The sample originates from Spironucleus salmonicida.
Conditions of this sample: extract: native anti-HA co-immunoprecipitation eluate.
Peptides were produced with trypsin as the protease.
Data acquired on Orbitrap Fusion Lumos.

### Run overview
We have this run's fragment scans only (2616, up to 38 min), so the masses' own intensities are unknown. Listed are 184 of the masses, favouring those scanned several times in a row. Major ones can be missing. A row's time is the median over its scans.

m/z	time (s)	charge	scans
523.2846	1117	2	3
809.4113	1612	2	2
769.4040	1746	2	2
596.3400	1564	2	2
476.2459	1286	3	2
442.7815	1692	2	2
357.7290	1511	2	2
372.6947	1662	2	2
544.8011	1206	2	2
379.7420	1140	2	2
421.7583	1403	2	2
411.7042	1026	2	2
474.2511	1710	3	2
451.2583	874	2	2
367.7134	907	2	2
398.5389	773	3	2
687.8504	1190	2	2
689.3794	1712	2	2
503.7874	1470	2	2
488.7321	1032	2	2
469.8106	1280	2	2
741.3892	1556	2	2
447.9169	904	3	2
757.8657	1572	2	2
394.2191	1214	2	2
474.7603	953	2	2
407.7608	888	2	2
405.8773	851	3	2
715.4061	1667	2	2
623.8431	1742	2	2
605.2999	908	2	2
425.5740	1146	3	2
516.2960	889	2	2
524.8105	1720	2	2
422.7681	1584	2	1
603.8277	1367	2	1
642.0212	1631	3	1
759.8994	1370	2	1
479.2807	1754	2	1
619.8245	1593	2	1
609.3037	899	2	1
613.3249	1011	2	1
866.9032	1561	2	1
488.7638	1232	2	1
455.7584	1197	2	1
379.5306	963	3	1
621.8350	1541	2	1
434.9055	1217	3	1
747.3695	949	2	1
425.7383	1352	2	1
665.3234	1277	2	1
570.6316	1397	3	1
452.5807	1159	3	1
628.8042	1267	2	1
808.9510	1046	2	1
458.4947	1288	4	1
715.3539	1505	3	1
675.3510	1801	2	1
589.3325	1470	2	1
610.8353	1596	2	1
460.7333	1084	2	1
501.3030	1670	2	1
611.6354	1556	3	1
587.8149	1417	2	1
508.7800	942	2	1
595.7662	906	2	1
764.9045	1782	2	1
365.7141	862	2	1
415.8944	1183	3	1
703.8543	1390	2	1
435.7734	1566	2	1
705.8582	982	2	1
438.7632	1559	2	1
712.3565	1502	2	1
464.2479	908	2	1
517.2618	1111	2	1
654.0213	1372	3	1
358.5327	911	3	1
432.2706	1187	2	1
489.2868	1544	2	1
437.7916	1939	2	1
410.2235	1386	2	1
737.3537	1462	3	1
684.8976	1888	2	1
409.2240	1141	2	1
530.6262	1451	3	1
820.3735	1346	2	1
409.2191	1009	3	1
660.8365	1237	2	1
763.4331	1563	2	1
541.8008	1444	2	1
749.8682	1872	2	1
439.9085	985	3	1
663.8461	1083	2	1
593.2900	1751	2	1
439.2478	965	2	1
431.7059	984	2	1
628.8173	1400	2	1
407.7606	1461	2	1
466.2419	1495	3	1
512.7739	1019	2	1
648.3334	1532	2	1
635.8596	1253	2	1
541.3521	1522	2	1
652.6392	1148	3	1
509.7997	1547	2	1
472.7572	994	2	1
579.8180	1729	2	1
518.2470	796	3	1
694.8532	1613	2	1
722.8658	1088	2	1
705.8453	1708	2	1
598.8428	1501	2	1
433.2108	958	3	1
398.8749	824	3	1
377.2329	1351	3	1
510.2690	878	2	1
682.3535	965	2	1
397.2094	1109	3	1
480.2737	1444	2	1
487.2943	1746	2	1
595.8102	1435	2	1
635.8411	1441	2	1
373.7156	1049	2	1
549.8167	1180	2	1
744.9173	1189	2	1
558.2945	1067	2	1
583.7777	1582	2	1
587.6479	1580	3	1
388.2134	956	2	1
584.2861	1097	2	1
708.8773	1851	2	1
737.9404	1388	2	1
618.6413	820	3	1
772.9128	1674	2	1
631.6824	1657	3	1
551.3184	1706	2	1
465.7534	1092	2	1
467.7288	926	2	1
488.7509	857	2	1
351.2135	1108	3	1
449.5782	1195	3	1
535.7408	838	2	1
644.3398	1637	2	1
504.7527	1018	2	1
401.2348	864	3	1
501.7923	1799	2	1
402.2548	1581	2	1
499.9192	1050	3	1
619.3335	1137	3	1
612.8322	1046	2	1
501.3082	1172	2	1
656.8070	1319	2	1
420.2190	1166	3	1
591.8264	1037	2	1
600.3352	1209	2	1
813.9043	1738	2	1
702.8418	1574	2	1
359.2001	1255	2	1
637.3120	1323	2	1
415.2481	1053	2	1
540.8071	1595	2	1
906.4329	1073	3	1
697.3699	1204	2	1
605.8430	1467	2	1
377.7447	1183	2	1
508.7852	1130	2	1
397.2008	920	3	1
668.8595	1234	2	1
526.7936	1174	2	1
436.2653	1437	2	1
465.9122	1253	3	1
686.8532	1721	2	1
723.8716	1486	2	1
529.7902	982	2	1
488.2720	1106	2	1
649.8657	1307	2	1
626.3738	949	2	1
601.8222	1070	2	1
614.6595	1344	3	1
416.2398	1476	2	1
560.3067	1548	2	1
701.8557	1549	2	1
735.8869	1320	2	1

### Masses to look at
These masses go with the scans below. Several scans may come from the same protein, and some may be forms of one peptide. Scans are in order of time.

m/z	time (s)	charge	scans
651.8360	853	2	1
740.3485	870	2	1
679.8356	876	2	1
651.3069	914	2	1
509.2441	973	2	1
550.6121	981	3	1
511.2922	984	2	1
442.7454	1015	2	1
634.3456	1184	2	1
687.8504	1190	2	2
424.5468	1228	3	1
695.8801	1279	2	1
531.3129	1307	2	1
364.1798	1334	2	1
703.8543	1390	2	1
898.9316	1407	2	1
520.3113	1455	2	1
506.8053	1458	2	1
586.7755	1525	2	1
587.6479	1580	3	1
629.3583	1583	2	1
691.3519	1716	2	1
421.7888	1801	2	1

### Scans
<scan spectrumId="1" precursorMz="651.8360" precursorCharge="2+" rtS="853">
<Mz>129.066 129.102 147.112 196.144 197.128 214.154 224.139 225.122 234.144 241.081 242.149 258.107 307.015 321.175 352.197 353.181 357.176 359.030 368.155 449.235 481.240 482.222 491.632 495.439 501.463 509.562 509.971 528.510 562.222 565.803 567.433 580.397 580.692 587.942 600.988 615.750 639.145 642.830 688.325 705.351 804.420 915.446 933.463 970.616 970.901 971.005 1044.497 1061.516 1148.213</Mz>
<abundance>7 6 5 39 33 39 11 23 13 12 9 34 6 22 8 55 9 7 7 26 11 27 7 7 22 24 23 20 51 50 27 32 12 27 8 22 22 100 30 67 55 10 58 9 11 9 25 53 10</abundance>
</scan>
Top hit: QLQEVQQQSSK, confident
Identified fragments: 129.102 = y1-H2O, 147.112 = y1, 214.154 = a2, 224.139 = b2-H2O, 225.122 = b2-NH3, 234.144 = y2, 242.149 = b2, 258.107 = QE internal, 321.175 = y3, 352.197 = b3-H2O, 353.181 = y6++, 357.176 = QEV internal, 449.235 = y4, 481.240 = b4-H2O, 482.222 = b4-NH3, 642.830 = prec-H2O++, 688.325 = y6-NH3, 705.351 = y6, 804.420 = y7, 915.446 = y8-H2O, 933.463 = y8, 1044.497 = y9-NH3, 1061.516 = y9

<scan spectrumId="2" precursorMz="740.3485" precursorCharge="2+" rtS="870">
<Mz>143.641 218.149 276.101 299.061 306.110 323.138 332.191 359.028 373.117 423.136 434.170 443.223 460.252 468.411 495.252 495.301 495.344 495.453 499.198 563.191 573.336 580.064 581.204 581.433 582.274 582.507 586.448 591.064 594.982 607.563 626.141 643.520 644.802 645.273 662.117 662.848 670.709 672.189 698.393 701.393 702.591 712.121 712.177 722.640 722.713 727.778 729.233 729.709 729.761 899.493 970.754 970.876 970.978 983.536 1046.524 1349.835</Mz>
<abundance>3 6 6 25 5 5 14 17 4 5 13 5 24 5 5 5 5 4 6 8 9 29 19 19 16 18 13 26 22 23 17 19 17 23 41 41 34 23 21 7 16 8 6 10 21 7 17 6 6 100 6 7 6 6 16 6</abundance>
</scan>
Top hit: ASM(ox)QM(ox)PTQIQNAK, confident
Identified fragments: 218.149 = y2, 306.110 = b3, 332.191 = y3, 423.136 = M(ox)QM(ox) internal, 434.170 = b4, 443.223 = y4-NH3, 460.252 = y4, 563.191 = b5-H2O, 573.336 = y5, 581.204 = b5, 701.393 = y6, 899.493 = y8, 1046.524 = y9

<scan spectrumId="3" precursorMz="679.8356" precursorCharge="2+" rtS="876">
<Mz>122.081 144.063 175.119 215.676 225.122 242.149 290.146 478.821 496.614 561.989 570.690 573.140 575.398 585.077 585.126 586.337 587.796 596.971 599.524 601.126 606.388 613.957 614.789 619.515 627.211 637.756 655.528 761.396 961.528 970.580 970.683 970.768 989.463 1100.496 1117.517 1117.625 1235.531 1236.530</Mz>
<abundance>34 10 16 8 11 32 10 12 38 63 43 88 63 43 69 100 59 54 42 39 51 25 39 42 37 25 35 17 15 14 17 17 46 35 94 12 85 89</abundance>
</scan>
Top hit: IQQNDTQQIDR, probable
Identified fragments: 175.119 = y1, 225.122 = b2-NH3, 242.149 = b2, 290.146 = y2, 989.463 = y8, 1100.496 = y9-NH3, 1117.517 = y9

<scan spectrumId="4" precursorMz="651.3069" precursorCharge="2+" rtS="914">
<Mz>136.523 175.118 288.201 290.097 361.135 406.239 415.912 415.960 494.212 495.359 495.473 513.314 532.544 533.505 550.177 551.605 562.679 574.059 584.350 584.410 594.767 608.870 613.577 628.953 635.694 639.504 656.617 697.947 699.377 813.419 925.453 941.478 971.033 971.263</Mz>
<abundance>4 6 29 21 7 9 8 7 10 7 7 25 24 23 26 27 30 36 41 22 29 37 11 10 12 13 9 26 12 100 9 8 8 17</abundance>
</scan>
Top hit: SSDAQGGDAPLQR, confident
Identified fragments: 175.118 = y1, 290.097 = b3, 361.135 = b4, 513.314 = y4, 584.350 = y5, 699.377 = y6, 813.419 = y8, 941.478 = y9

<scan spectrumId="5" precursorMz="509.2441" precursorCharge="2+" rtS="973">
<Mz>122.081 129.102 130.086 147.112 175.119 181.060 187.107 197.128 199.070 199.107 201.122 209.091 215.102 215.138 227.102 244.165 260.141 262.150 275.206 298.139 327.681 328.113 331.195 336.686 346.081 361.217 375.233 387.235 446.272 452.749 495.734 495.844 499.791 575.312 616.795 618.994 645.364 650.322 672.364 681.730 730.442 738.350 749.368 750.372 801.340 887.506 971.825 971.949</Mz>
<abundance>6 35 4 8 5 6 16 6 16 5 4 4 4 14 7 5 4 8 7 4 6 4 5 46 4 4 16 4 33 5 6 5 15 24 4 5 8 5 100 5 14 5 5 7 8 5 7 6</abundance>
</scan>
Top hit: ESEPEALSR, confident
Identified fragments: 175.119 = y1, 199.070 = b2-H2O, 199.107 = EP-CO internal, 201.122 = LS internal, 209.091 = EP-H2O internal, 227.102 = EP internal, 262.150 = y2, 298.139 = PEA internal, 327.681 = y6-H2O++, 328.113 = b3-H2O, 336.686 = y6++, 375.233 = y3, 446.272 = y4, 575.312 = y5, 672.364 = y6

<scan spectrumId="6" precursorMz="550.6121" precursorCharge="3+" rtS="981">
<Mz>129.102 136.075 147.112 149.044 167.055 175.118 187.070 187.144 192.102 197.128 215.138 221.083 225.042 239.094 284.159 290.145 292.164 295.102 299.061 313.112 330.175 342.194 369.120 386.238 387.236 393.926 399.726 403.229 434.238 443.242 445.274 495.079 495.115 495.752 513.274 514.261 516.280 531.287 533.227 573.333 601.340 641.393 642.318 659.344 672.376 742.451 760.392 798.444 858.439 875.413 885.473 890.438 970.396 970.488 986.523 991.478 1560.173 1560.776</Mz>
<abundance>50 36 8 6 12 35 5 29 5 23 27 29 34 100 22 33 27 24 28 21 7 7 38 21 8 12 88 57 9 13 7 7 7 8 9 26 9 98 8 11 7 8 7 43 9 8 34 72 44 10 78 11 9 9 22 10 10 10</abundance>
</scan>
Top hit: YKIQQNDTQQIDR, confident
Identified fragments: 136.075 = Y immonium, 175.118 = y1, 290.145 = y2, 292.164 = b2, 330.175 = y5++, 387.236 = b3-H2O, 403.229 = y3, 513.274 = y4-H2O, 514.261 = y4-NH3, 516.280 = b4-NH3, 531.287 = y4, 642.318 = y5-NH3, 659.344 = y5, 760.392 = y6, 875.413 = y7, 890.438 = b7, 991.478 = b8

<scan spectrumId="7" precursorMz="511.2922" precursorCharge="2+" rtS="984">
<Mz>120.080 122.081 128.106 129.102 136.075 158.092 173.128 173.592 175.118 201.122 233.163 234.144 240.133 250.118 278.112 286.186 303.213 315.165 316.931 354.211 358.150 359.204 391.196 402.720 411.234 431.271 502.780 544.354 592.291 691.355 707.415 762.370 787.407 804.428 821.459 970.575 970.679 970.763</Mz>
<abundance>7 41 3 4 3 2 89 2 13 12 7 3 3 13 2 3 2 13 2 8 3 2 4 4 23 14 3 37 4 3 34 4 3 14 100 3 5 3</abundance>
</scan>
Top hit: SINYIQKR, confident
Identified fragments: 136.075 = Y immonium, 158.092 = y1-NH3, 173.128 = a2, 175.118 = y1, 201.122 = b2, 250.118 = NY-CO internal, 278.112 = NY internal, 286.186 = y2-NH3, 303.213 = y2, 315.165 = b3, 354.211 = y5++, 391.196 = INY internal, 402.720 = y6-NH3++, 411.234 = y6++, 431.271 = y3, 502.780 = prec-NH3++, 544.354 = y4, 707.415 = y5, 804.428 = y6-NH3, 821.459 = y6

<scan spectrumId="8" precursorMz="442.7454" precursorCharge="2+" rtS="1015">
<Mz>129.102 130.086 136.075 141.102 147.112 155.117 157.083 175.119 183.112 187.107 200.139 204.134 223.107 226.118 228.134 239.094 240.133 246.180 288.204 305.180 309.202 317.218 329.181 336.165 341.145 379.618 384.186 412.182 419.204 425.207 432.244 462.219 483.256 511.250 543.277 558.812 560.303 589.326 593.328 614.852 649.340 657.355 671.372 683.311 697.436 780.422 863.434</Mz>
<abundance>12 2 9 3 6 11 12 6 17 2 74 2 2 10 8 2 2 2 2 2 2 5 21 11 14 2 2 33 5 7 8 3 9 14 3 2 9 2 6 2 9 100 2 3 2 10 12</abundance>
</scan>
Top hit: NLPQDAVK, confident
Identified fragments: 129.102 = y1-H2O, 130.086 = y1-NH3, 147.112 = y1, 200.139 = a2, 226.118 = PQ internal, 228.134 = b2, 246.180 = y2, 317.218 = y3, 329.181 = y6++, 341.145 = PQD internal, 412.182 = PQDA internal, 432.244 = y4, 511.250 = PQDAV internal, 543.277 = y5-NH3, 560.303 = y5, 657.355 = y6

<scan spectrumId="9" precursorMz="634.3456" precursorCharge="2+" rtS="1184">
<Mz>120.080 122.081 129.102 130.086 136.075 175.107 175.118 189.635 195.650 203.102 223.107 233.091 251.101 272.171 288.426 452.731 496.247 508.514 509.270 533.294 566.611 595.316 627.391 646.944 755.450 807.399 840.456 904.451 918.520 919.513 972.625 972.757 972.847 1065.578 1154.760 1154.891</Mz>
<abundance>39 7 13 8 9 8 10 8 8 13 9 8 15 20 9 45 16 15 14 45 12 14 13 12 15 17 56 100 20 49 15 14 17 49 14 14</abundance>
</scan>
Top hit: TTFYQNKIPR, confident
Identified fragments: 120.080 = F immonium, 136.075 = Y immonium, 175.107 = a2, 175.118 = y1, 203.102 = b2, 272.171 = y2, 533.294 = y8++, 627.391 = y5, 755.450 = y6, 918.520 = y7, 1065.578 = y8

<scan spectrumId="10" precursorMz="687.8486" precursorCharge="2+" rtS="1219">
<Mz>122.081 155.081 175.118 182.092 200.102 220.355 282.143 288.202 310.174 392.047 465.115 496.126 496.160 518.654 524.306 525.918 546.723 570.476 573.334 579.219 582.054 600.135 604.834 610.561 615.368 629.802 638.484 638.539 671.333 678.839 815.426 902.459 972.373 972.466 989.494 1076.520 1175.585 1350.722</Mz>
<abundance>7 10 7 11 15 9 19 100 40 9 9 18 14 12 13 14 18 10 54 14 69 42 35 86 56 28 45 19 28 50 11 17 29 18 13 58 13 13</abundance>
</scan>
Top hit: QAVSSSYQTIYK, confident
Identified fragments: 182.092 = b2-H2O, 200.102 = b2, 282.143 = b3-NH3, 310.174 = y2, 524.306 = y4, 678.839 = prec-H2O++, 815.426 = y6, 902.459 = y7, 972.466 = y8-NH3, 989.494 = y8, 1076.520 = y9, 1175.585 = y10

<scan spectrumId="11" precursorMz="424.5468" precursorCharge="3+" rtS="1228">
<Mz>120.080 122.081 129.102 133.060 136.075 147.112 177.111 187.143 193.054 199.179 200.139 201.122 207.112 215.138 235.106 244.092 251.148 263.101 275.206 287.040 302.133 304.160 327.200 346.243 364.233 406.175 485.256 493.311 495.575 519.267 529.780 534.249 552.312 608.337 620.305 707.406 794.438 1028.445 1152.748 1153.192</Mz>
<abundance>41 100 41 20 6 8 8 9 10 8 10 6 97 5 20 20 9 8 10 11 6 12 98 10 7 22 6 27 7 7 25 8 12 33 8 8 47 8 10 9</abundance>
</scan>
Top hit: SFDQSVDFAKK, confident
Identified fragments: 120.080 = F immonium, 129.102 = y1-H2O, 147.112 = y1, 207.112 = a2, 235.106 = b2, 275.206 = y2, 302.133 = SVD internal, 346.243 = y3, 493.311 = y4, 519.267 = y9++, 608.337 = y5, 707.406 = y6, 794.438 = y7

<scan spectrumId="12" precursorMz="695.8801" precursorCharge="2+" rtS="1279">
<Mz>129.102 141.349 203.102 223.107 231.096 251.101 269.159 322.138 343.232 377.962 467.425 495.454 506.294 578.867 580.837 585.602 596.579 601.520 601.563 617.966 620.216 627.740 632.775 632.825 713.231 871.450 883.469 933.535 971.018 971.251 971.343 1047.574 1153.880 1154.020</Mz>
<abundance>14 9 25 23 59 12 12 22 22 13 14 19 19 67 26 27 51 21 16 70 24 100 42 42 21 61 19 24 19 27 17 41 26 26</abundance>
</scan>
Top hit: TELNGEIKYPVK, probable
Identified fragments: 129.102 = y1-H2O, 203.102 = a2, 231.096 = b2, 343.232 = y3, 506.294 = y4, 580.837 = y10++, 933.535 = y8, 1047.574 = y9

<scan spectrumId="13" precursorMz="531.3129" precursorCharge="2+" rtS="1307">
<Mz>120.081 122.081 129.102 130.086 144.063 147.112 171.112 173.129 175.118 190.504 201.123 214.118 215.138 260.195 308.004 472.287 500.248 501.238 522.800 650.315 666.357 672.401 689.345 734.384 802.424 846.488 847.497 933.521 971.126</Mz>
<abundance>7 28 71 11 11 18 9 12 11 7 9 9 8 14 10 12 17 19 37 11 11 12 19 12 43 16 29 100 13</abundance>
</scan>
Top hit: KSGDISTILK, probable
Identified fragments: 129.102 = y1-H2O, 130.086 = y1-NH3, 147.112 = y1, 173.129 = IS-CO internal, 201.123 = IS internal, 215.138 = TI internal, 260.195 = y2, 522.800 = prec-NH3++, 689.345 = b7, 802.424 = b8, 846.488 = y8, 933.521 = y9

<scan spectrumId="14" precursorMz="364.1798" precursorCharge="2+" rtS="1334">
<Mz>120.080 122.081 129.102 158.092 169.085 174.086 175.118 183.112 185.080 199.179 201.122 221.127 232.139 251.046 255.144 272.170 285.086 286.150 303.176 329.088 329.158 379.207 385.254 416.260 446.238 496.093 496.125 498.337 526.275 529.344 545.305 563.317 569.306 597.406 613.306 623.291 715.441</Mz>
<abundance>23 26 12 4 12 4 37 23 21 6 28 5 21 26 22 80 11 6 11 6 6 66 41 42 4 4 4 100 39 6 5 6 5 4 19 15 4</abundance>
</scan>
Top hit: unidentified

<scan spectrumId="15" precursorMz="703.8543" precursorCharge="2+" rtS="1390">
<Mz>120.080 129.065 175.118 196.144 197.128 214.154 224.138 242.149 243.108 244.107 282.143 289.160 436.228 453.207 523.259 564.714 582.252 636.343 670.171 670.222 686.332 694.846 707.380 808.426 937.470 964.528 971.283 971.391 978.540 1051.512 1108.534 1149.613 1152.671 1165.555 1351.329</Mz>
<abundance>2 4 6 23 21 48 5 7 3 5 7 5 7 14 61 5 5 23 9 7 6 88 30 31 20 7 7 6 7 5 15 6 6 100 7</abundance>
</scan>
Top hit: QIGGNETAISFNR, confident
Identified fragments: 120.080 = F immonium, 175.118 = y1, 214.154 = a2, 224.138 = b2-H2O, 242.149 = b2, 282.143 = b3-NH3, 289.160 = y2, 436.228 = y3, 453.207 = b5-NH3, 523.259 = y4, 582.252 = b6-NH3, 636.343 = y5, 694.846 = prec-H2O++, 707.380 = y6, 808.426 = y7, 937.470 = y8, 1051.512 = y9, 1108.534 = y10, 1165.555 = y11

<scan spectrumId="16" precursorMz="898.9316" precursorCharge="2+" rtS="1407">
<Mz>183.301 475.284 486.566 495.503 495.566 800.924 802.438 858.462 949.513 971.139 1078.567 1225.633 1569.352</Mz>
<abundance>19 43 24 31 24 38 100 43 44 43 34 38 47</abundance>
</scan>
Top hit: ADQGSNFQFAQQSLQK, possible
Identified fragments: 475.284 = y4, 802.438 = y7, 949.513 = y8

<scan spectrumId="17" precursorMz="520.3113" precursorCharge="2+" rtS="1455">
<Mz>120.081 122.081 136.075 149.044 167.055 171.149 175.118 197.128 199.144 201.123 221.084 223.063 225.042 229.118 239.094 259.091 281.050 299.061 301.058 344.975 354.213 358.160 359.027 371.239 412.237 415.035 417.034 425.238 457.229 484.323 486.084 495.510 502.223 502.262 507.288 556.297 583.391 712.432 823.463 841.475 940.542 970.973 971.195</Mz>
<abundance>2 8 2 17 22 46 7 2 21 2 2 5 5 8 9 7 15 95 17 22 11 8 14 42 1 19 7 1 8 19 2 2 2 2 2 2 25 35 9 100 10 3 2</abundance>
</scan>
Top hit: VVEEVIPVR, confident
Identified fragments: 171.149 = a2, 175.118 = y1, 197.128 = PV internal, 199.144 = b2, 201.123 = VE-CO internal, 229.118 = VE internal, 259.091 = EE internal, 354.213 = y3-NH3, 358.160 = VEE internal, 371.239 = y3, 412.237 = y7-H2O++, 457.229 = b4, 484.323 = y4, 556.297 = b5, 583.391 = y5, 712.432 = y6, 823.463 = y7-H2O, 841.475 = y7, 940.542 = y8

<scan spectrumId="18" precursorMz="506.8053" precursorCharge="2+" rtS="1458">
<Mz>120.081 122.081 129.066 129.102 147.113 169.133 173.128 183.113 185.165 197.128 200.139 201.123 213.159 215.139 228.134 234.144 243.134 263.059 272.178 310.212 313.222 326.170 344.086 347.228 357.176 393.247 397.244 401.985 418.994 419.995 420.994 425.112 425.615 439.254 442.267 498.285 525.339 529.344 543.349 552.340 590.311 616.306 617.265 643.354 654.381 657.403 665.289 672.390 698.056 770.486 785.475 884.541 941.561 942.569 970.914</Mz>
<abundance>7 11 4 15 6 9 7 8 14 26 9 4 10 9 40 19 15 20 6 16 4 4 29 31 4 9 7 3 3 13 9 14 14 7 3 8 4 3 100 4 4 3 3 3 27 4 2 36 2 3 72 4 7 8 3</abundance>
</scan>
Top hit: AGVLEPVISK, confident
Identified fragments: 129.066 = b2, 129.102 = y1-H2O, 147.113 = y1, 169.133 = PV-CO internal, 173.128 = IS-CO internal, 183.113 = IS-H2O internal, 185.165 = VL-CO internal, 197.128 = PV internal, 200.139 = a3, 201.123 = IS internal, 213.159 = VL internal, 215.139 = LE-CO internal, 228.134 = b3, 234.144 = y2, 243.134 = LE internal, 272.178 = y5++, 310.212 = PVI internal, 326.170 = EPV internal, 347.228 = y3, 397.244 = PVIS internal, 439.254 = VLEP internal, 525.339 = y5-H2O, 543.349 = y5, 654.381 = y6-H2O, 672.390 = y6, 785.475 = y7, 884.541 = y8, 941.561 = y9, 942.569 = y9 M+1

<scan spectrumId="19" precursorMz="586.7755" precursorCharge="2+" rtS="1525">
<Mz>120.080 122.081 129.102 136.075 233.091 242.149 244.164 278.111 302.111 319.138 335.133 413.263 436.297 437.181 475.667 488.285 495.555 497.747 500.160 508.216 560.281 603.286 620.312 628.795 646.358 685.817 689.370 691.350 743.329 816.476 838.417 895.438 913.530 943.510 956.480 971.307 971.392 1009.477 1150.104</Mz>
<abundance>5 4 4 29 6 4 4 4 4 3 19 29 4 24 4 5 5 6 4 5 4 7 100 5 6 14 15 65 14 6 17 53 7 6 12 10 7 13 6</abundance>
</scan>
Top hit: YNGFAPFNSR, confident
Identified fragments: 120.080 = F immonium, 136.075 = Y immonium, 278.111 = b2, 319.138 = NGF internal, 335.133 = b3, 603.286 = y5-NH3, 620.312 = y5, 691.350 = y6, 838.417 = y7, 895.438 = y8, 1009.477 = y9

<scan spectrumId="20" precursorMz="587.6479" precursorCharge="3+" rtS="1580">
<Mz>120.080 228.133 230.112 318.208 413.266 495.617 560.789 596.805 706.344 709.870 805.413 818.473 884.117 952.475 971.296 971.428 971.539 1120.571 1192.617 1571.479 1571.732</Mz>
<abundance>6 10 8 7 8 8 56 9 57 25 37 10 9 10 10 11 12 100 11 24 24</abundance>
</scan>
Top hit: AGTLGGLAPAFVSSDNKR, probable
Identified fragments: 120.080 = F immonium, 228.133 = LGG internal, 230.112 = b3, 560.789 = y10++, 706.344 = y6, 709.870 = y14++, 805.413 = y7, 952.475 = y8, 1120.571 = y10

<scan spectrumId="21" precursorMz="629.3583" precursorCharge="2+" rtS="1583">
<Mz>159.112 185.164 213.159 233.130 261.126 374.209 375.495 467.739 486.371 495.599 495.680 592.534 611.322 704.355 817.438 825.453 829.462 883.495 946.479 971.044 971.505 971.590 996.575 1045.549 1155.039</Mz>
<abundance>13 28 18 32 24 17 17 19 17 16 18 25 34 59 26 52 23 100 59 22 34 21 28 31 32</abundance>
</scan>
Top hit: VLVELSNLQDK, confident
Identified fragments: 185.164 = a2, 213.159 = b2, 704.355 = y6, 817.438 = y7, 946.479 = y8, 996.575 = b9, 1045.549 = y9

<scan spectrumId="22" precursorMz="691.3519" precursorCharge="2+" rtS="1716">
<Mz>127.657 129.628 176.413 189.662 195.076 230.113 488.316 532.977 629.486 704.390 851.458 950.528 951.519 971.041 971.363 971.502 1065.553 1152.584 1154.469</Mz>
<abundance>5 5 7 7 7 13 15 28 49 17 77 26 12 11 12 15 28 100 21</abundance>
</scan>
Top hit: TQSDVFTDVLTR, confident
Identified fragments: 230.113 = b2, 488.316 = y4, 704.390 = y6, 851.458 = y7, 950.528 = y8, 1065.553 = y9, 1152.584 = y10

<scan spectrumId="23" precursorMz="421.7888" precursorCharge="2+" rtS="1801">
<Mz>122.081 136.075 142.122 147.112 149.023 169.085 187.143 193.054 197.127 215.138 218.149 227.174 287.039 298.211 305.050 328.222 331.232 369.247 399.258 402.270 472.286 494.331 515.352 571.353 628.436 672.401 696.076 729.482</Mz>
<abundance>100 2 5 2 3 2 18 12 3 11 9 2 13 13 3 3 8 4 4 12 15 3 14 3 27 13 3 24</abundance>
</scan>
Top hit: ITLLALAK, confident
Identified fragments: 147.112 = y1, 187.143 = a2, 197.127 = b2-H2O, 215.138 = b2, 218.149 = y2, 227.174 = LL internal, 298.211 = LLA internal, 328.222 = b3, 331.232 = y3, 369.247 = LALA internal, 399.258 = TLLA internal, 402.270 = y4, 494.331 = b5-H2O, 515.352 = y5, 628.436 = y6, 729.482 = y7

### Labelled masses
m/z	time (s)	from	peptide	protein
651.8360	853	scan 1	QLQEVQQQSSK	Uncharacterized protein (V6LQR8)
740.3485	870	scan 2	ASM(ox)QM(ox)PTQIQNAK	TCP-1 chaperonin subunit alpha (V6M1G6)
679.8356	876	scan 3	IQQNDTQQIDR	Outer dynein arm-docking complex subunit 4 (V6LT96)
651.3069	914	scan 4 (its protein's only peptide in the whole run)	SSDAQGGDAPLQR	Uncharacterized protein (V6LQT9) (rests on one peptide)
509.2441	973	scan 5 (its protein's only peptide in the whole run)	ESEPEALSR	Uncharacterized protein (V6LNQ0) (rests on one peptide)
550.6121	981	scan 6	YKIQQNDTQQIDR	Outer dynein arm-docking complex subunit 4 (V6LT96)
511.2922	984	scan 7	SINYIQKR	TCP-1 chaperonin subunit alpha (V6M1G6)
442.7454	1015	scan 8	NLPQDAVK	Uncharacterized protein (V6LQR8)
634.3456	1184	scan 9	TTFYQNKIPR	Outer dynein arm-docking complex subunit 4 (V6LT96)
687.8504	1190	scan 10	QAVSSSYQTIYK	Vacuolar import/degradation Vid27 C-terminal domain-containing protein (V6LLH8)
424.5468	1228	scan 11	SFDQSVDFAKK	Outer dynein arm-docking complex subunit 4 (V6LT96)
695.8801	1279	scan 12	TELNGEIKYPVK	TCP-1 chaperonin subunit alpha (V6M1G6)
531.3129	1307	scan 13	KSGDISTILK	Outer dynein arm-docking complex subunit 4 (V6LT96)
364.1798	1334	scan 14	not assigned	-
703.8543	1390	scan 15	QIGGNETAISFNR	Uncharacterized protein (V6LU78)
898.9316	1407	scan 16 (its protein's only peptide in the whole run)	ADQGSNFQFAQQSLQK (uncertain)	Uncharacterized protein (V6LXU0), if the peptide is right (rests on one peptide)
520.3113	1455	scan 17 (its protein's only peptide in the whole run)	VVEEVIPVR	Uncharacterized protein (A0A9P8LS36) (rests on one peptide)
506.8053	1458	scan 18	AGVLEPVISK	TCP-1 chaperonin subunit alpha (V6M1G6)
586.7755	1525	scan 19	YNGFAPFNSR	Uncharacterized protein (V6LU78)
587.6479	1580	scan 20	AGTLGGLAPAFVSSDNKR	Vacuolar import/degradation Vid27 C-terminal domain-containing protein (V6LLH8)
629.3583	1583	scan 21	VLVELSNLQDK	TCP-1 chaperonin subunit alpha (V6M1G6)
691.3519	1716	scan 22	TQSDVFTDVLTR	Vacuolar import/degradation Vid27 C-terminal domain-containing protein (V6LLH8)
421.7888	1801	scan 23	ITLLALAK	Uncharacterized protein (V6LQR8)

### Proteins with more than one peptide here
- Scans 1, 8 and 23: 3 peptides of Uncharacterized protein (SS50377_17256, V6LQR8). These scans cover residues 36-43, 127-134 and 200-210 of its 584 residues.
- Scans 2, 7, 12, 18 and 21: 5 peptides of TCP-1 chaperonin subunit alpha (SS50377_12985, V6M1G6). These scans cover residues 77-87, 131-138, 184-195, 223-235 and 507-516 of its 546 residues.
- Scans 3, 6, 9, 11 and 13: 5 peptides of Outer dynein arm-docking complex subunit 4 (SS50377_13071, V6LT96). These scans cover residues 309-331 and 416-435 of its 627 residues.
- Scans 10, 20 and 22: 3 peptides of Vacuolar import/degradation Vid27 C-terminal domain-containing protein (SS50377_15621, V6LLH8). These scans cover residues 86-97, 225-236 and 520-537 of its 593 residues.
- Scans 15 and 19: 2 peptides of Uncharacterized protein (SS50377_15787, V6LU78). These scans cover residues 39-48 and 492-504 of its 623 residues.